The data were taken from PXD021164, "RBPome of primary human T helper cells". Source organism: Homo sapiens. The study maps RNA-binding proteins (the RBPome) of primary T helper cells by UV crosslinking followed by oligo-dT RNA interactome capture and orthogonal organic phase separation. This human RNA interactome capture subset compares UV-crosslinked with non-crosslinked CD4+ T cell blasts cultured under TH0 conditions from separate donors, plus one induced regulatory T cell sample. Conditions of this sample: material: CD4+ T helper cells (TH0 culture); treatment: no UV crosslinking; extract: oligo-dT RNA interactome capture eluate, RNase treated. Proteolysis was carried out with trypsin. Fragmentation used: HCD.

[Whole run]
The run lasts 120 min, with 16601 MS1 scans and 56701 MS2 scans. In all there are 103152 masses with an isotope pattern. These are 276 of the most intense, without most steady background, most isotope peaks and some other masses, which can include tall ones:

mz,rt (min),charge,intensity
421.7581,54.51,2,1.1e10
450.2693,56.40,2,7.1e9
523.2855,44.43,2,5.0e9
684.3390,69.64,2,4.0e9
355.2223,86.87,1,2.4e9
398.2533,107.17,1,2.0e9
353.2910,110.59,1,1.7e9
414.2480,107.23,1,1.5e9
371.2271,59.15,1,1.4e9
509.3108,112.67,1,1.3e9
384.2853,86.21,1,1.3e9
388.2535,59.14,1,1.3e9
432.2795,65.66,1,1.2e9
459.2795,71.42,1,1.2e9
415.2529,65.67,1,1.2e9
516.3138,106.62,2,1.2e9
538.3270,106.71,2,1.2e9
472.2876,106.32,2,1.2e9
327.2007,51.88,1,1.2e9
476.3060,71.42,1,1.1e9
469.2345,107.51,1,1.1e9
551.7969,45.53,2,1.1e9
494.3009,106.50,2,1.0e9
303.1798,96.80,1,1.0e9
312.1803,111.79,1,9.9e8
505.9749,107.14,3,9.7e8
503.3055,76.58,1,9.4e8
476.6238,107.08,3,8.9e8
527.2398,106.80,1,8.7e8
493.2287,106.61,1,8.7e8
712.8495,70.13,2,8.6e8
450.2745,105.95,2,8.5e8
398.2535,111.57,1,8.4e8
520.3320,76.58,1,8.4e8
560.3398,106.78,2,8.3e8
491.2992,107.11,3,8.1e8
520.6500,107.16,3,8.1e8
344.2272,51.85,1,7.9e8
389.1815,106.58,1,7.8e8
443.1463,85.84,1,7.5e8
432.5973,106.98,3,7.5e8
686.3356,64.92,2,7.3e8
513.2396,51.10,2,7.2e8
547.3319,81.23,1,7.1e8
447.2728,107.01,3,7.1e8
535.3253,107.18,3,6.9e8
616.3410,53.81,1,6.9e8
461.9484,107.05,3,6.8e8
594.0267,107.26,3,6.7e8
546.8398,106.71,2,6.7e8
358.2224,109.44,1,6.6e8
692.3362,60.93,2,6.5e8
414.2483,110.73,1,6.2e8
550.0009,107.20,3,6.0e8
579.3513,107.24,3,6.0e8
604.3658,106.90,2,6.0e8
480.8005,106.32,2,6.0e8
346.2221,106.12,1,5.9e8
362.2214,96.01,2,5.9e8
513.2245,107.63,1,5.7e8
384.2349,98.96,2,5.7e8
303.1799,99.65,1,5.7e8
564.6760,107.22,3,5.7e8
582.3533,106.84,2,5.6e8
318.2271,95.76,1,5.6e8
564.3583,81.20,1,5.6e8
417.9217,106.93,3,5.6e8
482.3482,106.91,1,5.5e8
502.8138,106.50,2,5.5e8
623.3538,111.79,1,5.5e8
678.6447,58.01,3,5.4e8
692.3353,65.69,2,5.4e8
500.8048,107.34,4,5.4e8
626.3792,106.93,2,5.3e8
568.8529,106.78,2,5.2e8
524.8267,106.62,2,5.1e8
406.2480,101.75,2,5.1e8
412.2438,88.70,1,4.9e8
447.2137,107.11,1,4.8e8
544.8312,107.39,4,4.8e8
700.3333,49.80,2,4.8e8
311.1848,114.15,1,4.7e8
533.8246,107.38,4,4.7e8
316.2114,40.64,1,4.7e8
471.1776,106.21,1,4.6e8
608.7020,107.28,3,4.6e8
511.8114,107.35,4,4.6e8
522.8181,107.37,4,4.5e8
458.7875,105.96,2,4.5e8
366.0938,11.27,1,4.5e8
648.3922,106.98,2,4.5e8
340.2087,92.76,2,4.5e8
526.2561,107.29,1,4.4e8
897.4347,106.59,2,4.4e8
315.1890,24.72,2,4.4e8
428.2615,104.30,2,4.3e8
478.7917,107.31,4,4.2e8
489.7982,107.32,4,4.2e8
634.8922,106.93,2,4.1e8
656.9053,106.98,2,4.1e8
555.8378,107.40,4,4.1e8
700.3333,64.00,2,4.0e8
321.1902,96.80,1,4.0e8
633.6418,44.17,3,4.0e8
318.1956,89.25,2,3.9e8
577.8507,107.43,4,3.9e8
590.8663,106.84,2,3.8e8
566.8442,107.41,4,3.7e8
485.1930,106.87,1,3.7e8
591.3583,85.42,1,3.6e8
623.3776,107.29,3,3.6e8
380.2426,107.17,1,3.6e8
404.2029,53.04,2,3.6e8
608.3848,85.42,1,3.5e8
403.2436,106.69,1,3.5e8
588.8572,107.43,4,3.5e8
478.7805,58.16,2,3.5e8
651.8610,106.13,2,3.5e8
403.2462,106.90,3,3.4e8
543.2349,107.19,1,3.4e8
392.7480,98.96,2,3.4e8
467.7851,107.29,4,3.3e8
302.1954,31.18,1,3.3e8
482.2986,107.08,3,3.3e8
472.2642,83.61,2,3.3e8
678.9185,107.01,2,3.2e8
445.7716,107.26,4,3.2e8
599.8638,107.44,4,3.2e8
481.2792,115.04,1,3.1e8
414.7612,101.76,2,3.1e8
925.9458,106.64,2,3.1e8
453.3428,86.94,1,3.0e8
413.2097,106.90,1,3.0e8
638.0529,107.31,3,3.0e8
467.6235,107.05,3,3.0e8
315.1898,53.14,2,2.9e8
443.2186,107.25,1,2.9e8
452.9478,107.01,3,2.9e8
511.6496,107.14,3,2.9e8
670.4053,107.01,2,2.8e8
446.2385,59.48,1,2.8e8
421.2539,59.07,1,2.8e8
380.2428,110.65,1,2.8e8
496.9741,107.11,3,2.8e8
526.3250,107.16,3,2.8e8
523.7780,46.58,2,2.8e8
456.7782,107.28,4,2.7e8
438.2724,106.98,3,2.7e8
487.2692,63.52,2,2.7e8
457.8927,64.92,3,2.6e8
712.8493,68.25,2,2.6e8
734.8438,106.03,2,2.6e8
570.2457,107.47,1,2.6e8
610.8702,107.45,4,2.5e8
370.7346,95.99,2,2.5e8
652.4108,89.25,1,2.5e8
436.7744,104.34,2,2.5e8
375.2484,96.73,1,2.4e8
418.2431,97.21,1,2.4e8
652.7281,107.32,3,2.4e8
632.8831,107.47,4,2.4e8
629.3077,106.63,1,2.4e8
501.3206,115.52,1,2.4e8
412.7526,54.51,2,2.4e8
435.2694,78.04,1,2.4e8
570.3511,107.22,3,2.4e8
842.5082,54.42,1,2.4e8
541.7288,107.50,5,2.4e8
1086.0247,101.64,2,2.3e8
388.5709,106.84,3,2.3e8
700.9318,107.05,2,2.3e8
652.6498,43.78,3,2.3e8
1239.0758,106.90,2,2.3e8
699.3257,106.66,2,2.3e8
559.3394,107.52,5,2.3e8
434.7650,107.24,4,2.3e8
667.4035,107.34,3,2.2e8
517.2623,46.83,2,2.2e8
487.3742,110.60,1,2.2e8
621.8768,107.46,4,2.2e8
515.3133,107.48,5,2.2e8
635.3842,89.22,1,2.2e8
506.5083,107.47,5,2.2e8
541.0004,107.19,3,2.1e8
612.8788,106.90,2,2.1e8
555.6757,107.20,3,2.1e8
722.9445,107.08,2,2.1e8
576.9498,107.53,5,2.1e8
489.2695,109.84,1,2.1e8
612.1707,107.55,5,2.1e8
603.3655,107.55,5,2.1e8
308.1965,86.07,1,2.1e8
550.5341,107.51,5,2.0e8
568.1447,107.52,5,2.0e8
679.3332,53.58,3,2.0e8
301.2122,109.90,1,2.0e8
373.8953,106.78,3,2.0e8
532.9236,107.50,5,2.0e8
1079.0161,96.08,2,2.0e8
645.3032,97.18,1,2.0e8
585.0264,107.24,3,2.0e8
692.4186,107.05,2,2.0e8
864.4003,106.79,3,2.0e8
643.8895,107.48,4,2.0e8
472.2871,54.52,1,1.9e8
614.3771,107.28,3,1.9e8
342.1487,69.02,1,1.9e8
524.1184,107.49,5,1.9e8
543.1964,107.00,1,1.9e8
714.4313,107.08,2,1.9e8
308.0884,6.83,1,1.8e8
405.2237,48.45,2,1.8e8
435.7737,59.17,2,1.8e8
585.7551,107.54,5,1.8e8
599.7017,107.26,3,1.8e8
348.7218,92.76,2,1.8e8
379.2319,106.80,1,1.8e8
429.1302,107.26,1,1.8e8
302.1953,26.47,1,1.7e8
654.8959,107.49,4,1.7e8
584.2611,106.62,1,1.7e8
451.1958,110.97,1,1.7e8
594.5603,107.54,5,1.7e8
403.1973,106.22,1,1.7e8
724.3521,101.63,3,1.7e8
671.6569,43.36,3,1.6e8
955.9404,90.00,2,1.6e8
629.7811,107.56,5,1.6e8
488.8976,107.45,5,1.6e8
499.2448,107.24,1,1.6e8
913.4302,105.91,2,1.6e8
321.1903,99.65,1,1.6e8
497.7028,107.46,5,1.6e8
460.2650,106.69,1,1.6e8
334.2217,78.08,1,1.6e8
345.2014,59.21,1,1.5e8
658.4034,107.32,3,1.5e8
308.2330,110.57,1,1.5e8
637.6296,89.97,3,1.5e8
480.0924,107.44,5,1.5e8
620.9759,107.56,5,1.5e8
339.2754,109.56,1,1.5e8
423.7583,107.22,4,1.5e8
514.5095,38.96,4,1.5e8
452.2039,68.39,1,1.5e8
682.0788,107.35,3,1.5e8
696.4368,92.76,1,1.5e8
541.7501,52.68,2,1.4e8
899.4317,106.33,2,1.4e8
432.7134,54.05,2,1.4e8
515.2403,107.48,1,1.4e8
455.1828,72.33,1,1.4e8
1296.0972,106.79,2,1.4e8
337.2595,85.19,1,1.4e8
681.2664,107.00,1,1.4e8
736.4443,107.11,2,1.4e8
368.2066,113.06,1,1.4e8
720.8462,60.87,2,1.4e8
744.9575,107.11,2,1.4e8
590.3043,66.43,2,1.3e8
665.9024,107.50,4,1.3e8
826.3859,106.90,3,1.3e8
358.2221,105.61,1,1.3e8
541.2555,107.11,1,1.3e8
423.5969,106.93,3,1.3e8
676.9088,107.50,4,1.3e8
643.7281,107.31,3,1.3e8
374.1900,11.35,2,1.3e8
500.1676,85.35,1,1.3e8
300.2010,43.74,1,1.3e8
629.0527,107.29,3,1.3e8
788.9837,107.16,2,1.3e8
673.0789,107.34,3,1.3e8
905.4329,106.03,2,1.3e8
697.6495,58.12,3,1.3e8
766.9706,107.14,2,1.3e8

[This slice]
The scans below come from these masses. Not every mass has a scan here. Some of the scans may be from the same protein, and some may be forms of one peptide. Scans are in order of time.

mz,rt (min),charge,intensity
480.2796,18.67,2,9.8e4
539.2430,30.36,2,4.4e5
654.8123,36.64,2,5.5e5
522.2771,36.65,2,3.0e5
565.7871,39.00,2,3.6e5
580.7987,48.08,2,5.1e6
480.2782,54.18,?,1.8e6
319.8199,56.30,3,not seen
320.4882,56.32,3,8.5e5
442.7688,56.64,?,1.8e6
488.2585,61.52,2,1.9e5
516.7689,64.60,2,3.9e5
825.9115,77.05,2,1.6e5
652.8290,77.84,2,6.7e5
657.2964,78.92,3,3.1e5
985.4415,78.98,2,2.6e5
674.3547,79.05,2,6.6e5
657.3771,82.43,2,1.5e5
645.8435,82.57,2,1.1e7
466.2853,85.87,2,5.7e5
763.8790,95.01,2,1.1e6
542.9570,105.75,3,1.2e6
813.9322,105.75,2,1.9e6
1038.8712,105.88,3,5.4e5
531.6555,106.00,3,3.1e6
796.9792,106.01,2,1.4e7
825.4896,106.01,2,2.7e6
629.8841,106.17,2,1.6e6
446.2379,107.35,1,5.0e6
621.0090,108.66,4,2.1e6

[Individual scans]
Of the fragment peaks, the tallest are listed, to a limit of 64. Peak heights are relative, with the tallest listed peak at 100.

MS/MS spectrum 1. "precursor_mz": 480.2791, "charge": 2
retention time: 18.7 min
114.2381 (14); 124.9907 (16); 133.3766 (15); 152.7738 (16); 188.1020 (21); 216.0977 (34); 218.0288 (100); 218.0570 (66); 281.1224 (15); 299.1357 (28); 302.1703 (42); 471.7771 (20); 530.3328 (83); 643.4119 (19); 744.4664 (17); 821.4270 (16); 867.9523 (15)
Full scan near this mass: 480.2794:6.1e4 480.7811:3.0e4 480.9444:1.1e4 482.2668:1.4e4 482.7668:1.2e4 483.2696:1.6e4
Best match: NTTIPTK[+57.0215]K
Confidence: 35%
Alternatives: other (65%)
Source protein: Stress-70 protein, mitochondrial (HSPA9, P38646), if the peptide is right
Marked peaks: 530.33 y4, 643.41 y5, 744.47 y6, 216.10 b2, 299.14 b3-H2O, 188.10 a2

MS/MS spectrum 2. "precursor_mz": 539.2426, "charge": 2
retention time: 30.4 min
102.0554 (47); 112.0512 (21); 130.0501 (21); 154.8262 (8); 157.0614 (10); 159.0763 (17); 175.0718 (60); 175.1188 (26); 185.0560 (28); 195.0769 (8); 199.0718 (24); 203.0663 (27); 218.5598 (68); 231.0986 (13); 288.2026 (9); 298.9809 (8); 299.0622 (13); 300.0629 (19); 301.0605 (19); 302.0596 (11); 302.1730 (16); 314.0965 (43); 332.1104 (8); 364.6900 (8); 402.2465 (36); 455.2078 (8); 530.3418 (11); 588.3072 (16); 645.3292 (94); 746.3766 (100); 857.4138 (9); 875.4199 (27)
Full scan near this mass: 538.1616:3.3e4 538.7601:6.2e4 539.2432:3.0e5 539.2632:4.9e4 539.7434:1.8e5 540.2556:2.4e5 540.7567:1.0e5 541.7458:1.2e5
Best match: DSETGE[+57.0215]NIR
Confidence: 90%
Alternatives: none close
Source protein: Stress-70 protein, mitochondrial (HSPA9, P38646)
Marked peaks: 175.12 y1, 288.20 y2, 402.25 y3, 588.31 y4, 645.33 y5, 746.38 y6, 875.42 y7, 203.07 b2, 332.11 b3, 364.69 y6-H2O++, 857.41 y7-H2O, 185.06 b2-H2O, 314.10 b3-H2O, 175.07 a2, 159.08 int TG, 231.10 int ET, 102.06 Imm-E

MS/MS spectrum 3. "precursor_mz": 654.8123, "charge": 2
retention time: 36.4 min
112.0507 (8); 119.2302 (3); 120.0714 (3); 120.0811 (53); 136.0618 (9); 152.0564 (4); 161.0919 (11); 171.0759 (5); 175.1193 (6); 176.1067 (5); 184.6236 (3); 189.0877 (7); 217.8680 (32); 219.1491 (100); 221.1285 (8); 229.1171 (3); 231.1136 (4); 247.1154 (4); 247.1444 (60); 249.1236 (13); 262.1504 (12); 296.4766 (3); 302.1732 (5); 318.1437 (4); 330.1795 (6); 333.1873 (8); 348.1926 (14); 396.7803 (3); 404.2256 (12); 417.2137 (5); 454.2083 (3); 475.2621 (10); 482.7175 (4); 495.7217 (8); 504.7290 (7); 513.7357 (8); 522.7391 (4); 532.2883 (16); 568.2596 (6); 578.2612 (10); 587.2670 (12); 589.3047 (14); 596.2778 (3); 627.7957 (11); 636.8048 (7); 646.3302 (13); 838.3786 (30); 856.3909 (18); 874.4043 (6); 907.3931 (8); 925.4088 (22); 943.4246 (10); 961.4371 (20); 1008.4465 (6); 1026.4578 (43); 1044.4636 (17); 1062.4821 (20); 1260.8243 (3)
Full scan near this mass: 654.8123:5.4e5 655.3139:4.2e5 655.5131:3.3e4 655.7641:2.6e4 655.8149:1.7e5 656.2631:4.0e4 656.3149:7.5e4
Best match: not identified

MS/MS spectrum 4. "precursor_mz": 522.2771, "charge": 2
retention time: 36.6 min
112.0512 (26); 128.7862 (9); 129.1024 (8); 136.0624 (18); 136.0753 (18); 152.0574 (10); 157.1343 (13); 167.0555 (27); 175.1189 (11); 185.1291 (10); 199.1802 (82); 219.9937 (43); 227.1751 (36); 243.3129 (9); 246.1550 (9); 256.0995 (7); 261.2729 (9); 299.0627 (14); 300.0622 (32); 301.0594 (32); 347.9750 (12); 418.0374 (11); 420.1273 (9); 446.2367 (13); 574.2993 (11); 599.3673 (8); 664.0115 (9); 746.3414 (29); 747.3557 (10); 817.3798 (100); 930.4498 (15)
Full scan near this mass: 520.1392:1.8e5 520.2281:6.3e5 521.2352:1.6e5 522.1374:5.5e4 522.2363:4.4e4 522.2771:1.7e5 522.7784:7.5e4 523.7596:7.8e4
Best match: LLAD[+57.0215]QAEAR
Confidence: 90%
Alternatives: none close
Source protein: Large ribosomal subunit protein eL19 (RPL19, P84098)
Marked peaks: 175.12 y1, 246.16 y2, 446.24 y4, 574.30 y5, 746.34 y6, 817.38 y7, 227.18 b2, 199.18 a2, 157.13 int LA-CO, 185.13 int LA

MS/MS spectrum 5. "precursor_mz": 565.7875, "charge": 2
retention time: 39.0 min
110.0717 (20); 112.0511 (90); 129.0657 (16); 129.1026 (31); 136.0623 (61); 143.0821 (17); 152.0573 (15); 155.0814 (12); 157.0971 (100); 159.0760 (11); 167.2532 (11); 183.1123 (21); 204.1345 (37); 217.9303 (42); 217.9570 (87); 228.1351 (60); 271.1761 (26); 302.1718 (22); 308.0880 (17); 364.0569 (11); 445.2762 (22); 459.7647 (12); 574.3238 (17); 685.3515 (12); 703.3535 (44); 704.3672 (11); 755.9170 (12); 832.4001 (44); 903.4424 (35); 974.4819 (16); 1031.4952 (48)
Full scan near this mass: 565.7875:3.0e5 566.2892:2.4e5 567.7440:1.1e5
Best match: none found

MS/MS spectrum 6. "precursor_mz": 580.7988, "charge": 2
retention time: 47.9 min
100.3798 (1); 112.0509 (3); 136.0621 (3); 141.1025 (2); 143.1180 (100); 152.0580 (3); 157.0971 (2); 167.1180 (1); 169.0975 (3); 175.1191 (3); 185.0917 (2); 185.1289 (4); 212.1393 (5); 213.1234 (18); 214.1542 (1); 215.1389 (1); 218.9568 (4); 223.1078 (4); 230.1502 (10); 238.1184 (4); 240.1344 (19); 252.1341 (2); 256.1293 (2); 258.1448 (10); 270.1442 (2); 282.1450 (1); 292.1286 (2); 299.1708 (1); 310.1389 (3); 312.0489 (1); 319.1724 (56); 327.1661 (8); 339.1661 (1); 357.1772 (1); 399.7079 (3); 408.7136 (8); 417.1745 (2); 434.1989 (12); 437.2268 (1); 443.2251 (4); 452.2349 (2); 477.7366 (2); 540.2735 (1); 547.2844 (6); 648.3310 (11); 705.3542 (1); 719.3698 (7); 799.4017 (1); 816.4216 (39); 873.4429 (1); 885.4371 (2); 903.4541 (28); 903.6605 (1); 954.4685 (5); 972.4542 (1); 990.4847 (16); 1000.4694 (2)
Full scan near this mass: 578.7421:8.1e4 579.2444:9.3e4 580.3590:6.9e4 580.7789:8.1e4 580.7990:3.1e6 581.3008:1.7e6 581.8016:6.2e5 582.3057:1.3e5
Best match: unassigned

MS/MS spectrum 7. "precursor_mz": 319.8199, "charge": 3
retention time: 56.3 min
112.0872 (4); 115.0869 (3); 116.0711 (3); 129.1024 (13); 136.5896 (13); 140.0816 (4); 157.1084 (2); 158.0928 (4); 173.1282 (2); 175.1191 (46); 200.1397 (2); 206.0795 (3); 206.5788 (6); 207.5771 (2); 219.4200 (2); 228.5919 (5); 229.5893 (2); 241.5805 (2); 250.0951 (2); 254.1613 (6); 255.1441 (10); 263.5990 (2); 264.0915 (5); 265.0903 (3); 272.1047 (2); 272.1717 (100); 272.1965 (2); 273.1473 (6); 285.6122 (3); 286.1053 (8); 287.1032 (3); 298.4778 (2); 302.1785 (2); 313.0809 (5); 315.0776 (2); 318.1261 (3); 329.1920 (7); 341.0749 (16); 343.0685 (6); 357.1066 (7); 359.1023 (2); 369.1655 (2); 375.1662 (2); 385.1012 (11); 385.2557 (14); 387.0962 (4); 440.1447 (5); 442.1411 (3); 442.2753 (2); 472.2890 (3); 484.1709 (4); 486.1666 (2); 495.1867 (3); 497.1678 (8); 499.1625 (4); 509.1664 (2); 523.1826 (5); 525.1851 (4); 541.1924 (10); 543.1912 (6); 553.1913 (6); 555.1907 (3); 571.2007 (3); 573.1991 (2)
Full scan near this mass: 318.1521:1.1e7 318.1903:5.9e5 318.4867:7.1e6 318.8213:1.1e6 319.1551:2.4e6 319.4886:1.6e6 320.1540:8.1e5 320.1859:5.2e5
Best match: YTM[+15.9949]EGKGR
Confidence: 75%
Alternatives: other (25%)
Source protein: USP6 N-terminal-like protein (USP6NL, Q92738), if the peptide is right
Marked peaks: 175.12 y1, 541.19 b4, 157.11 y1-H2O, 158.09 y1-NH3, 523.18 b4-H2O, 112.09 Imm-R-NH3

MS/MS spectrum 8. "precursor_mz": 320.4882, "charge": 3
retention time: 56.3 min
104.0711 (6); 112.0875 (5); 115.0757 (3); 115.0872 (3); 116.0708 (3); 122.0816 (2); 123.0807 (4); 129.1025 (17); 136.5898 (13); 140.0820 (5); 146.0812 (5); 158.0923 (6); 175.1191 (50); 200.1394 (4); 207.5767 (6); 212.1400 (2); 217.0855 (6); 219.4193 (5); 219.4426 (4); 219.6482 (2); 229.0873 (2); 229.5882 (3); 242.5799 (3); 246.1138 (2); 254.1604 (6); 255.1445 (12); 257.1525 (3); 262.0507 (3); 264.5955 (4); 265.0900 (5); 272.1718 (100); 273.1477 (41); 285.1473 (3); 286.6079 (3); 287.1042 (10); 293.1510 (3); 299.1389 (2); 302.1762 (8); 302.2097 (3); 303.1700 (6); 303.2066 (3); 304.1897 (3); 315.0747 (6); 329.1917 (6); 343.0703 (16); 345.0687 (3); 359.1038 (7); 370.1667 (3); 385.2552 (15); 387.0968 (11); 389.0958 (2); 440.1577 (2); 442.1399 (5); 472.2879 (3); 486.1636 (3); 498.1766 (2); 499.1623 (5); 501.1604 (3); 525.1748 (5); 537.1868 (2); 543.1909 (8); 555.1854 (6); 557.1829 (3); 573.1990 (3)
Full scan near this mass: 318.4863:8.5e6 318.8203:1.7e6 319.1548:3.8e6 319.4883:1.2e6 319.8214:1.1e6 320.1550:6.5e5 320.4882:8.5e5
Best match: not identified

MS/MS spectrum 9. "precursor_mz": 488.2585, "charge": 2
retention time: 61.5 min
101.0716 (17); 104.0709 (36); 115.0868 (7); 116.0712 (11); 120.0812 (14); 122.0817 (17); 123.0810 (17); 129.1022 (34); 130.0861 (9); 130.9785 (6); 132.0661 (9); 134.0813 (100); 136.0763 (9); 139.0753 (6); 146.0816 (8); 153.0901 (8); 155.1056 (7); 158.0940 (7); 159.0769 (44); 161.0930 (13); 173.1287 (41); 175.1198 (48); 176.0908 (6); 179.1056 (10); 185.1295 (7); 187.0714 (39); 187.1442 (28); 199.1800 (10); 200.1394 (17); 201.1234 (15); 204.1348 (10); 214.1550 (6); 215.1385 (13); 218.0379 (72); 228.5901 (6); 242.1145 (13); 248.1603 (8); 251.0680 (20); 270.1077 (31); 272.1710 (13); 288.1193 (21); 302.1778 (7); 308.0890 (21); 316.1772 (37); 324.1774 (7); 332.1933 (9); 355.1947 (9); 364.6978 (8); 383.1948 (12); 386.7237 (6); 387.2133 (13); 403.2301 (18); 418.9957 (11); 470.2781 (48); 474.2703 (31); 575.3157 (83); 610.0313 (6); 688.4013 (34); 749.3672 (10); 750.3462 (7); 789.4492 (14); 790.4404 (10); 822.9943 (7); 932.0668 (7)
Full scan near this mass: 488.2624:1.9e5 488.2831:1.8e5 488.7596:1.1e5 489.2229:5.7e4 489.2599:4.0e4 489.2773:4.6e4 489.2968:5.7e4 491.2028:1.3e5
Best match: DATLTALDR
Confidence: 99%
Alternatives: none close
Source protein: Trifunctional enzyme subunit alpha, mitochondrial (HADHA, P40939)
Marked peaks: 175.12 y1, 403.23 y3, 474.27 y4, 575.32 y5, 688.40 y6, 789.45 y7, 187.07 b2, 288.12 b3, 158.09 y1-NH3, 270.11 b3-H2O, 383.19 b4-H2O, 159.08 a2

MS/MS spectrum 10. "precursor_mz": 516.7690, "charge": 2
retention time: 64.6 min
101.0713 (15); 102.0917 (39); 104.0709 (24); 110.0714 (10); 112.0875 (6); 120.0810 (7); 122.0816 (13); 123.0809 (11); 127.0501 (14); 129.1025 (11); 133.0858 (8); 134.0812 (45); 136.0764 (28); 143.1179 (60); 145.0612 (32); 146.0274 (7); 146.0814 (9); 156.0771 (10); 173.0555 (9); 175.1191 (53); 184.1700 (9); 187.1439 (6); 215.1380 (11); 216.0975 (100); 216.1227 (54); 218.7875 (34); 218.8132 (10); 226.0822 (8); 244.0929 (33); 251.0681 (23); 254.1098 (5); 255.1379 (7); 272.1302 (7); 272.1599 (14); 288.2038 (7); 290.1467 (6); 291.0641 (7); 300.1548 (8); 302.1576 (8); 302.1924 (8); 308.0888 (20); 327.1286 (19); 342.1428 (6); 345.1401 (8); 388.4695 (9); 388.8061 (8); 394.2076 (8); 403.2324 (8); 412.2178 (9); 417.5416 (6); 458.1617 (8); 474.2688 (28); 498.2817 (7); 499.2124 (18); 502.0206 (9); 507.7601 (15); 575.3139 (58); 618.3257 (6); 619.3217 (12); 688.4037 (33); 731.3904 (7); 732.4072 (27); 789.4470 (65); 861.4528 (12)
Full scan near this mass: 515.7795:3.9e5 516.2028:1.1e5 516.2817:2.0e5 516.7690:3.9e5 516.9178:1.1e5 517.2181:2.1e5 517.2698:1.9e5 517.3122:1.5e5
Best match: [+57.0215]-DATLTALDR
Confidence: 45%
Alternatives: D[+57.0215]ATLTALDR (45%)
Source protein: Trifunctional enzyme subunit alpha, mitochondrial (HADHA, P40939)
Marked peaks for the leading candidate: 175.12 y1, 290.15 y2, 403.23 y3, 474.27 y4, 575.31 y5, 688.40 y6, 789.45 y7, 173.06 b1, 244.09 b2, 345.14 b3, 226.08 b2-H2O, 327.13 b3-H2O, 145.06 a1, 216.10 a2, 507.76 precursor-H2O++, 187.14 int TL-CO, 215.14 int TL, 300.15 int ALD, 112.09 Imm-R-NH3

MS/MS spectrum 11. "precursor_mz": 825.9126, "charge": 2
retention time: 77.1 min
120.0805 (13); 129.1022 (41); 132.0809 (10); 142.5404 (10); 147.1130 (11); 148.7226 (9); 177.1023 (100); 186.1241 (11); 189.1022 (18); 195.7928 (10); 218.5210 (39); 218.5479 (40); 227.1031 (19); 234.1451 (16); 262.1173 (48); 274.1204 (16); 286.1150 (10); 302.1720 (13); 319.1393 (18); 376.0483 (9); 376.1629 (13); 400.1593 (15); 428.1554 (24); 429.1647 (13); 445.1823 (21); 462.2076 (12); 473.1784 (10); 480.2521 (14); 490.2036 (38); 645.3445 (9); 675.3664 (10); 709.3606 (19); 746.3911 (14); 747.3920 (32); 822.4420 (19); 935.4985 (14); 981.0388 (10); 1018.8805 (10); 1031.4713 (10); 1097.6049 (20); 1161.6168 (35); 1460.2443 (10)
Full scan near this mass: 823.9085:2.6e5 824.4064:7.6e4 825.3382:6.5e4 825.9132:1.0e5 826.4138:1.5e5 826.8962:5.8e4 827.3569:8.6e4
Best match: [+57.0215]-FGGGNPELLTQM[+15.9949]VSK
Confidence: 75%
Alternatives: other (25%)
Source protein: Trifunctional enzyme subunit alpha, mitochondrial (HADHA, P40939), if the peptide is right
Marked peaks: 147.11 y1, 234.15 y2, 480.25 y4, 709.36 y6, 822.44 y7, 1161.62 y10, 262.12 b2, 319.14 b3, 376.16 b4, 490.20 b5, 129.10 y1-H2O, 473.18 b5-NH3, 177.10 a1, 462.21 a5, 227.10 int PE, 286.12 int GGGN, 120.08 Imm-F

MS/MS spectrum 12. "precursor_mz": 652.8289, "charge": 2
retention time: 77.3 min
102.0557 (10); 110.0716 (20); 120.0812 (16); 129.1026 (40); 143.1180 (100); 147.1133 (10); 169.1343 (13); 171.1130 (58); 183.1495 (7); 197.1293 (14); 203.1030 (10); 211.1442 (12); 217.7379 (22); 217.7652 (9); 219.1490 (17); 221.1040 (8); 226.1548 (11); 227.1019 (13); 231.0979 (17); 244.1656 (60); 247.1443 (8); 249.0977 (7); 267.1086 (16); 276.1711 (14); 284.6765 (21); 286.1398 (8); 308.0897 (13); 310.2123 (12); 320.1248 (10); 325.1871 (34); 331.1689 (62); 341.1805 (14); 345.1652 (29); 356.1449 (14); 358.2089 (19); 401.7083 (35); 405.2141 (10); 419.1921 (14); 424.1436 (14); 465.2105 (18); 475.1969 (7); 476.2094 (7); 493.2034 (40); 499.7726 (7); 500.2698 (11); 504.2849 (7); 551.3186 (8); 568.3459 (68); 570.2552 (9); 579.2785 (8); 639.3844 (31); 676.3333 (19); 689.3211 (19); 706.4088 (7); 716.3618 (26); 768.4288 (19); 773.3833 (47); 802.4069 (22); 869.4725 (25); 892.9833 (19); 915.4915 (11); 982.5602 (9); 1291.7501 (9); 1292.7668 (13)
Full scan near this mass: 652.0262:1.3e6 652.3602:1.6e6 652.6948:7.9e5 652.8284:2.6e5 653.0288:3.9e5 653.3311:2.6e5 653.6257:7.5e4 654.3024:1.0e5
Best match: VFDGIPPPYD[+57.0215]K
Confidence: 40%
Alternatives: other (60%)
Source protein: Large ribosomal subunit protein uL13 (RPL13A, P40429) (or a close relative), if the peptide is right
Marked peaks: 147.11 y1, 579.28 y4, 676.33 y5, 773.38 y6, 247.14 b2, 419.19 b4, 129.10 y1-H2O, 219.15 a2, 120.08 Imm-F

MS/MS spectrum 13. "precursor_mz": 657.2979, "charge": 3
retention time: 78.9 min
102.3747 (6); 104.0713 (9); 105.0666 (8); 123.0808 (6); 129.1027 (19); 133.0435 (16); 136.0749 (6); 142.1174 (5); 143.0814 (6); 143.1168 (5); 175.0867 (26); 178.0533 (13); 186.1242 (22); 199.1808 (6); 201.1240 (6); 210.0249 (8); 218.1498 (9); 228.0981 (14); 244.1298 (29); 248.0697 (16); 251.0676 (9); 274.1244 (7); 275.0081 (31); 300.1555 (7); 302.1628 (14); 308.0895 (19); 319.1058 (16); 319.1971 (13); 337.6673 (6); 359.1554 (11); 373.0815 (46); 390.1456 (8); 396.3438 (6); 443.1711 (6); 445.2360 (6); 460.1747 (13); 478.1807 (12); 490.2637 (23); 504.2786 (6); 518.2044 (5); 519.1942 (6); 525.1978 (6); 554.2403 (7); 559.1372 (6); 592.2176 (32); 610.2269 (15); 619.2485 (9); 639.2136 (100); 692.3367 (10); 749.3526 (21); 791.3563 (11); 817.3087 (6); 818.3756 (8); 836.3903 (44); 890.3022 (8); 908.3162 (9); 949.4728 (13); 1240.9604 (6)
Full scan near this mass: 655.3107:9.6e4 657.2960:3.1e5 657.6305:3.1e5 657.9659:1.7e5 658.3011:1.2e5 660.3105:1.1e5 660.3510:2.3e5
Best match: SC[+57.0215]AAAGTEC[+57.0215]LISGWGNTKS
Confidence: 99%
Alternatives: none close
Source protein: Trypsin (P00761, Sus scrofa), a common contaminant
Marked peaks: 692.34 y6, 749.35 y7, 836.39 y8, 949.47 y9, 248.07 b2, 319.11 b3, 390.15 b4, 518.20 b6, 619.25 b7, 908.32 b9, 337.67 y6-H2O++, 818.38 y8-H2O, 443.17 b5-H2O, 890.30 b9-H2O, 359.16 int AGTE, 133.04 Imm-C(cam)

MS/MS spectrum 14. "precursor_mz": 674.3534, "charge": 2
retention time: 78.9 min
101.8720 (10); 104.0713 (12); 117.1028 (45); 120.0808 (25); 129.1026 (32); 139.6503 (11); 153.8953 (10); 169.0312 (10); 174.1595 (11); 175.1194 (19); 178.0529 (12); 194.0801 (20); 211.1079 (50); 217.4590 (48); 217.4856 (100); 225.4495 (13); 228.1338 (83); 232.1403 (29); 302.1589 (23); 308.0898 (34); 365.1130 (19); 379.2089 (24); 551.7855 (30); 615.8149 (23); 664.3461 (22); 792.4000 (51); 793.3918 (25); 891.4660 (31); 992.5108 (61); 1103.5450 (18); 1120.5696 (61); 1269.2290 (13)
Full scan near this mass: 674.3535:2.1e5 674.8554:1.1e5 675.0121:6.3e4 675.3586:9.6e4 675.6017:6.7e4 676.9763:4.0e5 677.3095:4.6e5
Best match: VQQTVQD[+57.0215]LFGR
Confidence: 75%
Alternatives: other (25%)
Source protein: Stress-70 protein, mitochondrial (HSPA9, P38646), if the peptide is right
Marked peaks: 175.12 y1, 232.14 y2, 379.21 y3, 664.35 y5, 792.40 y6, 891.47 y7, 992.51 y8, 1120.57 y9, 228.13 b2, 1103.55 y9-NH3, 551.79 y9-H2O++, 615.81 y10-H2O++, 211.11 b2-NH3, 120.08 Imm-F

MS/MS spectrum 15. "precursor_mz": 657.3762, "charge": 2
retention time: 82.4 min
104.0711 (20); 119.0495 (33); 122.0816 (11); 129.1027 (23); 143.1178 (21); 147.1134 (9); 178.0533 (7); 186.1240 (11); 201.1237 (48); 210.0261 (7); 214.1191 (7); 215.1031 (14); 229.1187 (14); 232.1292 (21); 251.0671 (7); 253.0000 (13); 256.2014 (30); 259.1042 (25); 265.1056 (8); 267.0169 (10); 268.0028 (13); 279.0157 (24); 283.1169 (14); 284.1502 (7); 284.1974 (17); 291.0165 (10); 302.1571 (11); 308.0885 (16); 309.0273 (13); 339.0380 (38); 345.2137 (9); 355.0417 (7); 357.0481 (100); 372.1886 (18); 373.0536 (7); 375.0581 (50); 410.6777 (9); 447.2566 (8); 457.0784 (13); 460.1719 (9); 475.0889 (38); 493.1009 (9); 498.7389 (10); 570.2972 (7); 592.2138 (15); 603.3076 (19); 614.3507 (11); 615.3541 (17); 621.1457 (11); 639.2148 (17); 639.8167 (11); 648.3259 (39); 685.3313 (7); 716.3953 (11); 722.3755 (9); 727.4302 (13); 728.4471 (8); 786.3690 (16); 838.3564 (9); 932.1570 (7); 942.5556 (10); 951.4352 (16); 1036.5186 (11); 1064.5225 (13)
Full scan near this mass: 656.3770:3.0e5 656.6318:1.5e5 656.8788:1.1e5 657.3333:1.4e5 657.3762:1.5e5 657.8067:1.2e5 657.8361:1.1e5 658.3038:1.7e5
Best match: [+57.0215]-SNILLLGPTGSGK
Confidence: 35%
Alternatives: other (65%)
Source protein: ATP-dependent clpX-like chaperone, mitochondrial (CLPX, O76031), if the peptide is right
Marked peaks: 147.11 y1, 603.31 y7, 302.16 y7++, 716.40 y8, 942.56 y10, 259.10 b2, 372.19 b3, 129.10 y1-H2O, 186.12 y2-H2O

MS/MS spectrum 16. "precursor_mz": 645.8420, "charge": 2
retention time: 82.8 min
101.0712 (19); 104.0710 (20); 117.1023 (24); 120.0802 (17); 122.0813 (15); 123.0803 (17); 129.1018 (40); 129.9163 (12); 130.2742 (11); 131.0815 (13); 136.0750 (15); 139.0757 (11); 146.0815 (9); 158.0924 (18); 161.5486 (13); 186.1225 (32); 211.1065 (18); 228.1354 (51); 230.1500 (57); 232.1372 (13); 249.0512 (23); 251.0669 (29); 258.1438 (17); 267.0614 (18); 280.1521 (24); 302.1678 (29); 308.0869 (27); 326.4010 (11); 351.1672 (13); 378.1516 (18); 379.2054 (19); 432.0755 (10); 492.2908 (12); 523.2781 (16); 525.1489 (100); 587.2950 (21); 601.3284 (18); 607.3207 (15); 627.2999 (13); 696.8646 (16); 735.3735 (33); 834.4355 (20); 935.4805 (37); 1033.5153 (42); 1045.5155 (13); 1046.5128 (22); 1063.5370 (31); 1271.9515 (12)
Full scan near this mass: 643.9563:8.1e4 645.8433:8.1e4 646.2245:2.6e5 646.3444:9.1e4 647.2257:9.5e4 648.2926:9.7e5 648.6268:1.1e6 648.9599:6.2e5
Best match: VQQTVQDLFGR
Confidence: 99%
Alternatives: none close
Source protein: Stress-70 protein, mitochondrial (HSPA9, P38646)
Marked peaks: 232.14 y2, 379.21 y3, 492.29 y4, 607.32 y5, 735.37 y6, 834.44 y7, 935.48 y8, 1063.54 y9, 228.14 b2, 158.09 y1-NH3, 1045.52 y9-H2O, 1046.51 y9-NH3, 523.28 y9-H2O++, 587.30 y10-H2O++, 211.11 b2-NH3, 101.07 Imm-Q, 120.08 Imm-F

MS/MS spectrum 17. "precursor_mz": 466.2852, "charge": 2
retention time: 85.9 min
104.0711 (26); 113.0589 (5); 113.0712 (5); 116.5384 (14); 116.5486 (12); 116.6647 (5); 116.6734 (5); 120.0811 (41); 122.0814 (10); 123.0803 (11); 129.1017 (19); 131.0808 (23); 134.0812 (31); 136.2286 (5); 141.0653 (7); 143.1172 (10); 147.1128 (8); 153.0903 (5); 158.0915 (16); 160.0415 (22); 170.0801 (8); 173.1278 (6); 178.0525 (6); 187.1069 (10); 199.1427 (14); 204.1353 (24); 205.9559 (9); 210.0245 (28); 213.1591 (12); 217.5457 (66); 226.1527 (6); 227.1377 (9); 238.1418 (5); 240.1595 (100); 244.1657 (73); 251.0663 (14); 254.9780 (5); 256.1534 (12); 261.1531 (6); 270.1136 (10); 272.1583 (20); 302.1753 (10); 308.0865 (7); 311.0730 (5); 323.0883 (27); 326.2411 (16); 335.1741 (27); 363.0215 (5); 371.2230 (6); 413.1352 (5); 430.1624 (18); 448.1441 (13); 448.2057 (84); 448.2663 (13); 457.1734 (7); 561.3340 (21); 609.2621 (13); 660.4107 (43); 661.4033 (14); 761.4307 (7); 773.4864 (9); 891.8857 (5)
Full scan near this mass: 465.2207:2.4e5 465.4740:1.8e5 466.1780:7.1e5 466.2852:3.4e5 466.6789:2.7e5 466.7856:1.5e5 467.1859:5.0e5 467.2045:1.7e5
Best match: KELILMK[+57.0215]
Confidence: 30%
Alternatives: other (70%)
Source protein: Keratin, type I cytoskeletal 23 (KRT23, Q9C075) (or a close relative), a common contaminant, if the peptide is right
Marked peaks: 204.14 y1, 335.17 y2, 448.27 y3, 561.33 y4, 371.22 b3, 187.11 y1-NH3

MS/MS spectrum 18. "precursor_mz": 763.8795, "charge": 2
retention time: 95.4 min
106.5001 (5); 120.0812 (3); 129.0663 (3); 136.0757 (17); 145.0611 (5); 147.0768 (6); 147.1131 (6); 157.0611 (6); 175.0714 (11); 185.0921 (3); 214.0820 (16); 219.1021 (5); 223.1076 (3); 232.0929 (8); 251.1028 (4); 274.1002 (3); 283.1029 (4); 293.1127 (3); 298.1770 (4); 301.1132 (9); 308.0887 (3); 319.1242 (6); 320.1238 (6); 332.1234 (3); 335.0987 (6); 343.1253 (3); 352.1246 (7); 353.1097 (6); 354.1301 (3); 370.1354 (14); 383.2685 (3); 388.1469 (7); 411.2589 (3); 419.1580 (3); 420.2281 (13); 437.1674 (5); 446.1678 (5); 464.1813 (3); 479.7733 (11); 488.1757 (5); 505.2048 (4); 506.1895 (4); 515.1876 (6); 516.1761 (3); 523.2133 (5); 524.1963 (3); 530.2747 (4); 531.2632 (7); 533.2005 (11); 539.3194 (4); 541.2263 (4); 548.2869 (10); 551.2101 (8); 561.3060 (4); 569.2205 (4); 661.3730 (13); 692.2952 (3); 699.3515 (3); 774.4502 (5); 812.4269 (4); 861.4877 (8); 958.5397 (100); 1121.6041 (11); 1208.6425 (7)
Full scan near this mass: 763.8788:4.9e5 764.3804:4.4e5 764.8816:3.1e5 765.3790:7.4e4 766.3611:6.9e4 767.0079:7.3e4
Best match: SSGSSYPSLLQC[+57.0215]LK
Confidence: 99%
Alternatives: none close
Source protein: Trypsin (P00761, Sus scrofa), a common contaminant
Marked peaks: 147.11 y1, 420.23 y3, 548.29 y4, 661.37 y5, 774.45 y6, 861.49 y7, 958.54 y8, 479.77 y8++, 1121.60 y9, 561.31 y9++, 1208.64 y10, 175.07 b2, 232.09 b3, 319.12 b4, 569.22 b6, 530.27 y4-H2O, 531.26 y4-NH3, 157.06 b2-H2O, 214.08 b3-H2O, 301.11 b4-H2O, 388.15 b5-H2O, 551.21 b6-H2O, 147.08 a2, 541.23 a6, 145.06 int SG, 185.09 int PS, 223.11 int SY-CO, 251.10 int SY, 298.18 int PSL, 411.26 int PSLL, 539.32 int PSLLQ, 699.35 int PSLLQC[+57.0215], 136.08 Imm-Y

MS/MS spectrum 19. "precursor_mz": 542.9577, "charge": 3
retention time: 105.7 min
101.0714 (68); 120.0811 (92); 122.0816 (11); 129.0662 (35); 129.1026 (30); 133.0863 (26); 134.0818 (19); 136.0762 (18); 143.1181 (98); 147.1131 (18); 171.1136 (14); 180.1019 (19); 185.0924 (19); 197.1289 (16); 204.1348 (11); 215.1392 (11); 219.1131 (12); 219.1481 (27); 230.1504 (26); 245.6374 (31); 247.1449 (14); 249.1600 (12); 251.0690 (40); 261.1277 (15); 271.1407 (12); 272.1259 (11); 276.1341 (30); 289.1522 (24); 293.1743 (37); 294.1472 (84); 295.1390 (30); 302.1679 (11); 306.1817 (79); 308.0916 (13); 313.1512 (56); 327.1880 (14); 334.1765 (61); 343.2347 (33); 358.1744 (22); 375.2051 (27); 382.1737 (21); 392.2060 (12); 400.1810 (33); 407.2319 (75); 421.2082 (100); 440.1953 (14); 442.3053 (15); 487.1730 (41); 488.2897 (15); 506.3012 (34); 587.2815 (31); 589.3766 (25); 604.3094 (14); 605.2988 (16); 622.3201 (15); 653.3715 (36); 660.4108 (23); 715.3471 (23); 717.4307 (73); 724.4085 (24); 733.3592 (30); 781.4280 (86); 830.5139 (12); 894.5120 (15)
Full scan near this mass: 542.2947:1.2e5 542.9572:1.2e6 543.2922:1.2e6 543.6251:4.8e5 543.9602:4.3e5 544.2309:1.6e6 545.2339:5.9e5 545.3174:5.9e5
Best match: [+57.0215]-LYSPSQIGAFVLM[+15.9949]K
Confidence: 90%
Alternatives: none close
Source protein: Stress-70 protein, mitochondrial (HSPA9, P38646)
Marked peaks: 147.11 y1, 294.15 y2, 407.23 y3, 506.30 y4, 653.37 y5, 327.19 y5++, 724.41 y6, 781.43 y7, 894.51 y8, 171.11 b1, 334.18 b2, 421.21 b3, 605.30 b5, 733.36 b6, 129.10 y1-H2O, 230.15 y2-CH4SO, 343.23 y3-CH4SO, 442.31 y4-CH4SO, 488.29 y4-H2O, 660.41 y6-CH4SO, 717.43 y7-CH4SO, 830.51 y8-CH4SO, 587.28 b5-H2O, 715.35 b6-H2O, 143.12 a1, 306.18 a2, 129.07 int GA, 185.09 int SP, 219.11 int AF, 219.15 int FV-CO, 247.14 int FV, 261.13 int LM[+15.9949], 272.13 int SPS, 276.13 int GAF, 295.14 int PSQ-H2O, 313.15 int PSQ, 375.21 int GAFV, 400.18 int SPSQ, 101.07 Imm-Q, 120.08 Imm-F, 136.08 Imm-Y

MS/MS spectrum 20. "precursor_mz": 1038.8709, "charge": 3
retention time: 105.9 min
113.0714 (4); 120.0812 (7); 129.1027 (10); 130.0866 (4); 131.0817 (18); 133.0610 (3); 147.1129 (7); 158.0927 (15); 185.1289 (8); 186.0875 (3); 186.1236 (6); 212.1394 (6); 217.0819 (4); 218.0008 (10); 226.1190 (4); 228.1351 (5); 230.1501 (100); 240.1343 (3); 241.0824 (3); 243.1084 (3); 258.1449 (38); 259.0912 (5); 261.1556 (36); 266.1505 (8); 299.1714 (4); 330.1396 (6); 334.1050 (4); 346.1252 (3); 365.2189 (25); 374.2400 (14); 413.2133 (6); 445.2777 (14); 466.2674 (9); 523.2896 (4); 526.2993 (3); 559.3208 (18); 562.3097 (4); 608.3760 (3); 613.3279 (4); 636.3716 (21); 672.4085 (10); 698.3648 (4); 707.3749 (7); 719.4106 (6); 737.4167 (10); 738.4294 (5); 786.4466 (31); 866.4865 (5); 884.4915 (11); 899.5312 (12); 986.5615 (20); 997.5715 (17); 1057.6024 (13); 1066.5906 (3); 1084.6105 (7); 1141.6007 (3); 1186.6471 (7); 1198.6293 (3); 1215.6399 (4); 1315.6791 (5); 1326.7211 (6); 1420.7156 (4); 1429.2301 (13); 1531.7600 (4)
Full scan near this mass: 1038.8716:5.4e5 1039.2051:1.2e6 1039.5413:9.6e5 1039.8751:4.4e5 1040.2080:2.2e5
Best match: [+57.0215]-TVPPAVTGITFLSGGQSEEEASINLNAINK
Confidence: 40%
Alternatives: TVPPAVTGITFLSGGQSE[+57.0215]EEASINLNAINK (5%); other (55%)
Source protein: Fructose-bisphosphate aldolase A (ALDOA, P04075), if the peptide is right
Marked peaks for the leading candidate: 147.11 y1, 261.16 y2, 131.08 y2++, 374.24 y3, 445.28 y4, 559.32 y5, 672.41 y6, 786.45 y7, 899.53 y8, 986.56 y9, 1057.60 y10, 1186.65 y11, 1315.68 y12, 1531.76 y14, 1429.23 y28++, 258.14 b2, 523.29 b5, 129.10 y1-H2O, 130.09 y1-NH3, 1420.72 y28-NH3++, 240.13 b2-H2O, 230.15 a2, 158.09 int GQ-CO, 185.13 int AI, 186.09 int GQ, 217.08 int SE, 228.14 int IN, 241.08 int EE-H2O, 243.11 int GGQ, 259.09 int EE, 266.15 int PPA, 299.17 int LNA, 330.14 int SGGQ, 346.13 int SEE, 365.22 int VPPA, 413.21 int NLNA, 466.27 int PPAVT, 120.08 Imm-F

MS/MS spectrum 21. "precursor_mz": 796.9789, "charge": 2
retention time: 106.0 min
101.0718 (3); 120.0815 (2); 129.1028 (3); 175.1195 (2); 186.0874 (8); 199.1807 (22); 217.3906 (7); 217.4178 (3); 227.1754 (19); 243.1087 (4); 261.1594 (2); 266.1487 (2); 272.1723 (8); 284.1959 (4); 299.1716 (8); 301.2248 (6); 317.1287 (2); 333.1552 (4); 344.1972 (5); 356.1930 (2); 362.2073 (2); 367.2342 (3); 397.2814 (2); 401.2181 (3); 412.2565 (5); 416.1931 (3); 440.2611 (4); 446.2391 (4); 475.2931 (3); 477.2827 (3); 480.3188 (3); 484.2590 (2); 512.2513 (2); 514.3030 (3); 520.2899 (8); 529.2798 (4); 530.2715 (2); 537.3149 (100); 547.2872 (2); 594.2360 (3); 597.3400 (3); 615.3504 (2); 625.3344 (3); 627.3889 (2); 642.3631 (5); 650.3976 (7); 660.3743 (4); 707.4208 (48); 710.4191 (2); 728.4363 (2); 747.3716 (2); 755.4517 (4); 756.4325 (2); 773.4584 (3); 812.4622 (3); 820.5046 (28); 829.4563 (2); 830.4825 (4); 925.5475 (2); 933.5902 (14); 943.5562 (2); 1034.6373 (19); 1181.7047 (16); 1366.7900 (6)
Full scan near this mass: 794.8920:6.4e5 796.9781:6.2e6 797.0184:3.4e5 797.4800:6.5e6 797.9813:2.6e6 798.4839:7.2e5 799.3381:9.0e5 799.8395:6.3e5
Best match: LLGQFTLIGIPPAPR
Confidence: 99%
Alternatives: none close
Source protein: Stress-70 protein, mitochondrial (HSPA9, P38646)
Marked peaks: 175.12 y1, 272.17 y2, 440.26 y4, 537.31 y5, 650.40 y6, 707.42 y7, 820.50 y8, 933.59 y9, 1034.64 y10, 1181.70 y11, 1366.79 y13, 227.18 b2, 284.20 b3, 412.26 b4, 660.37 b6, 773.46 b7, 943.56 b9, 520.29 y5-NH3, 642.36 b6-H2O, 755.45 b7-H2O, 756.43 b7-NH3, 925.55 b9-H2O, 199.18 a2, 186.09 int GQ, 266.15 int PPA, 299.17 int LGQ, 333.16 int GQF, 344.20 int FTL-H2O, 362.21 int FTL, 397.28 int LIGI, 446.24 int LGQF, 475.29 int FTLI, 101.07 Imm-Q, 120.08 Imm-F

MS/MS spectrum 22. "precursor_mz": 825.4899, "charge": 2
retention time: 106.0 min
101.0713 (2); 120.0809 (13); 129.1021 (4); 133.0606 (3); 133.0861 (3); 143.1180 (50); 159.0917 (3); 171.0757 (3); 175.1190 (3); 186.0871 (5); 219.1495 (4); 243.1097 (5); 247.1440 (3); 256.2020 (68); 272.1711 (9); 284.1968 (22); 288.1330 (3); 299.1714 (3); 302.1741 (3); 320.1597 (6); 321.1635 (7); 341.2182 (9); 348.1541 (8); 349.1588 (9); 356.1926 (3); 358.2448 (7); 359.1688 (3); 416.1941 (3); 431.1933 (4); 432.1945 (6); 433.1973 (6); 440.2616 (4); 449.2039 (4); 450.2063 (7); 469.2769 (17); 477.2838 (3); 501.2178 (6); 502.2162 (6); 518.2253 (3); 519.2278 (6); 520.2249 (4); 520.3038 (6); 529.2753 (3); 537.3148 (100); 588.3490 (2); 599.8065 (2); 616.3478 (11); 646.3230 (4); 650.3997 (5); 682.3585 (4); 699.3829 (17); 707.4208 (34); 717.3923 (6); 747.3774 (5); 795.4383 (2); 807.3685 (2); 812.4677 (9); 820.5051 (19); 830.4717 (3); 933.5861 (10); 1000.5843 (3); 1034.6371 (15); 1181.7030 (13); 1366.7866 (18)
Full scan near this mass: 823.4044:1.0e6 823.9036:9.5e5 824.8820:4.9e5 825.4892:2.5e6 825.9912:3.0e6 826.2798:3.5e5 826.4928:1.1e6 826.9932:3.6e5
Against scan 21, this peptide measures about 57.02 Da heavier. The peaks in common include that scan's y5, y6, y7, y8, y9, y10, y11 and y13. Moved by the same mass: that scan's b2 to 284.20, b3 to 341.22, b4 to 469.28, b6 to 717.39, b7 to 830.47.
Best match: [+57.0215]-LLGQFTLIGIPPAPR
Confidence: 70%
Alternatives: other (30%)
Source protein: Stress-70 protein, mitochondrial (HSPA9, P38646), if the peptide is right
Marked peaks: 175.12 y1, 272.17 y2, 440.26 y4, 537.31 y5, 650.40 y6, 707.42 y7, 820.51 y8, 933.59 y9, 1034.64 y10, 1181.70 y11, 1366.79 y13, 284.20 b2, 341.22 b3, 469.28 b4, 616.35 b5, 717.39 b6, 830.47 b7, 1000.58 b9, 699.38 b6-H2O, 812.47 b7-H2O, 143.12 a1, 256.20 a2, 588.35 a5, 186.09 int GQ, 299.17 int LGQ, 101.07 Imm-Q, 120.08 Imm-F

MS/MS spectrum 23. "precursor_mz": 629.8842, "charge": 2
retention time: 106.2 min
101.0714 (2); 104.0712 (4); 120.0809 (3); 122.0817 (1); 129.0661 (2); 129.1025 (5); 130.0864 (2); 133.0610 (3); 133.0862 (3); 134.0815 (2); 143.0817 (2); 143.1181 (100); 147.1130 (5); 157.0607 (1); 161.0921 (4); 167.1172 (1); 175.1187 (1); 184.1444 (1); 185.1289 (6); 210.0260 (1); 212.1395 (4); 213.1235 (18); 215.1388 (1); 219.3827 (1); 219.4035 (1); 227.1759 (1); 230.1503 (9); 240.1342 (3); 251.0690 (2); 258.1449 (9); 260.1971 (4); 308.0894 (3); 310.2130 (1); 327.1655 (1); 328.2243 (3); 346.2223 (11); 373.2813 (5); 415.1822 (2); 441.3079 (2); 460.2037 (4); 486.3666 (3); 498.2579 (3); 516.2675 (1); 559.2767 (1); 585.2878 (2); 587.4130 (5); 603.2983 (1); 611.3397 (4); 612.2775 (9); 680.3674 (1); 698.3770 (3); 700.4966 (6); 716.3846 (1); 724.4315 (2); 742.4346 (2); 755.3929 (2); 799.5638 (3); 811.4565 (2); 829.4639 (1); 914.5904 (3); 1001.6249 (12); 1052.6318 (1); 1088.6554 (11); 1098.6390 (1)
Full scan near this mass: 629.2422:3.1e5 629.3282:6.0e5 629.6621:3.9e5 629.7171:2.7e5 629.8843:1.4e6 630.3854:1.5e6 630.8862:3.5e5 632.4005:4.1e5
Best match: [+57.0215]-LSSDVLTLLIK
Confidence: 85%
Alternatives: other (15%)
Source protein: Lon protease homolog, mitochondrial (LONP1, P36776)
Marked peaks: 147.11 y1, 260.20 y2, 373.28 y3, 486.37 y4, 587.41 y5, 700.50 y6, 799.56 y7, 914.59 y8, 1001.62 y9, 1088.66 y10, 258.14 b2, 460.20 b4, 559.28 b5, 129.10 y1-H2O, 130.09 y1-NH3, 240.13 b2-H2O, 327.17 b3-H2O, 755.39 b7-H2O, 143.12 a1, 230.15 a2, 215.14 int LT, 227.18 int LL, 310.21 int LTL-H2O, 328.22 int LTL, 441.31 int LTLL

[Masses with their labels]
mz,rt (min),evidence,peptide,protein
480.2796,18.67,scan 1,NTTIPTK[+57.0215]K (only a guess),"HSPA9, if the peptide is right"
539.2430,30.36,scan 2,DSETGE[+57.0215]NIR,HSPA9
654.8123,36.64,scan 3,unassigned,-
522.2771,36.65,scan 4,LLAD[+57.0215]QAEAR,RPL19
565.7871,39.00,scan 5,unassigned,-
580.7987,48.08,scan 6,unassigned,-
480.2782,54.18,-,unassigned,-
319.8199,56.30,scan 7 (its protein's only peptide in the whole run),YTM[+15.9949]EGKGR (uncertain),"USP6NL, if the peptide is right (rests on one peptide)"
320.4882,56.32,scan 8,unassigned,-
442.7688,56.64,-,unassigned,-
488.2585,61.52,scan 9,DATLTALDR,HADHA
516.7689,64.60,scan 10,[+57.0215]-DATLTALDR (site uncertain),HADHA
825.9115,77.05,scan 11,[+57.0215]-FGGGNPELLTQM[+15.9949]VSK (uncertain),"HADHA, if the peptide is right"
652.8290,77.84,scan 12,VFDGIPPPYD[+57.0215]K (only a guess),"RPL13A (or a close relative), if the peptide is right"
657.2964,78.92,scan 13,SC[+57.0215]AAAGTEC[+57.0215]LISGWGNTKS,"Trypsin (P00761) of Sus scrofa, a contaminant"
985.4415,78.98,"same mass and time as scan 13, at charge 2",SC[+57.0215]AAAGTEC[+57.0215]LISGWGNTKS,"Trypsin (P00761) of Sus scrofa, a contaminant"
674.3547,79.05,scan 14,VQQTVQD[+57.0215]LFGR (uncertain),"HSPA9, if the peptide is right"
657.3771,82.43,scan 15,[+57.0215]-SNILLLGPTGSGK (only a guess),"CLPX, if the peptide is right"
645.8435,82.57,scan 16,VQQTVQDLFGR,HSPA9
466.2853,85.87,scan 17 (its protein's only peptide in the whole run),KELILMK[+57.0215] (only a guess),"KRT23 (or a close relative), a contaminant, if the peptide is right (rests on one peptide)"
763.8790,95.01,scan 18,SSGSSYPSLLQC[+57.0215]LK,"Trypsin (P00761) of Sus scrofa, a contaminant"
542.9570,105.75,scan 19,[+57.0215]-LYSPSQIGAFVLM[+15.9949]K,HSPA9
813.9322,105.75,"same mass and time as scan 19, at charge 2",[+57.0215]-LYSPSQIGAFVLM[+15.9949]K,HSPA9
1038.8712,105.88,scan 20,[+57.0215]-TVPPAVTGITFLSGGQSEEEASINLNAINK (only a guess),"ALDOA, if the peptide is right"
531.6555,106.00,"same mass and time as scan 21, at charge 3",LLGQFTLIGIPPAPR,HSPA9
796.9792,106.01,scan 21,LLGQFTLIGIPPAPR,HSPA9
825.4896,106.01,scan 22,[+57.0215]-LLGQFTLIGIPPAPR (uncertain),"HSPA9, if the peptide is right"
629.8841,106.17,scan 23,[+57.0215]-LSSDVLTLLIK,LONP1
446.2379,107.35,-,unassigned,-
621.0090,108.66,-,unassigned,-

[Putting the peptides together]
- Scans 2, 16, 19 and 21: 4 peptides of Stress-70 protein, mitochondrial (HSPA9, P38646). These scans cover residues 160-173, 395-405, 499-513 and 626-634 of its 679 residues. Scans 1, 14 and 22 may belong here too.
- Scans 13 and 18: 2 peptides of Trypsin (P00761, Sus scrofa), a common contaminant. These scans cover residues 116-147 of its 231 residues.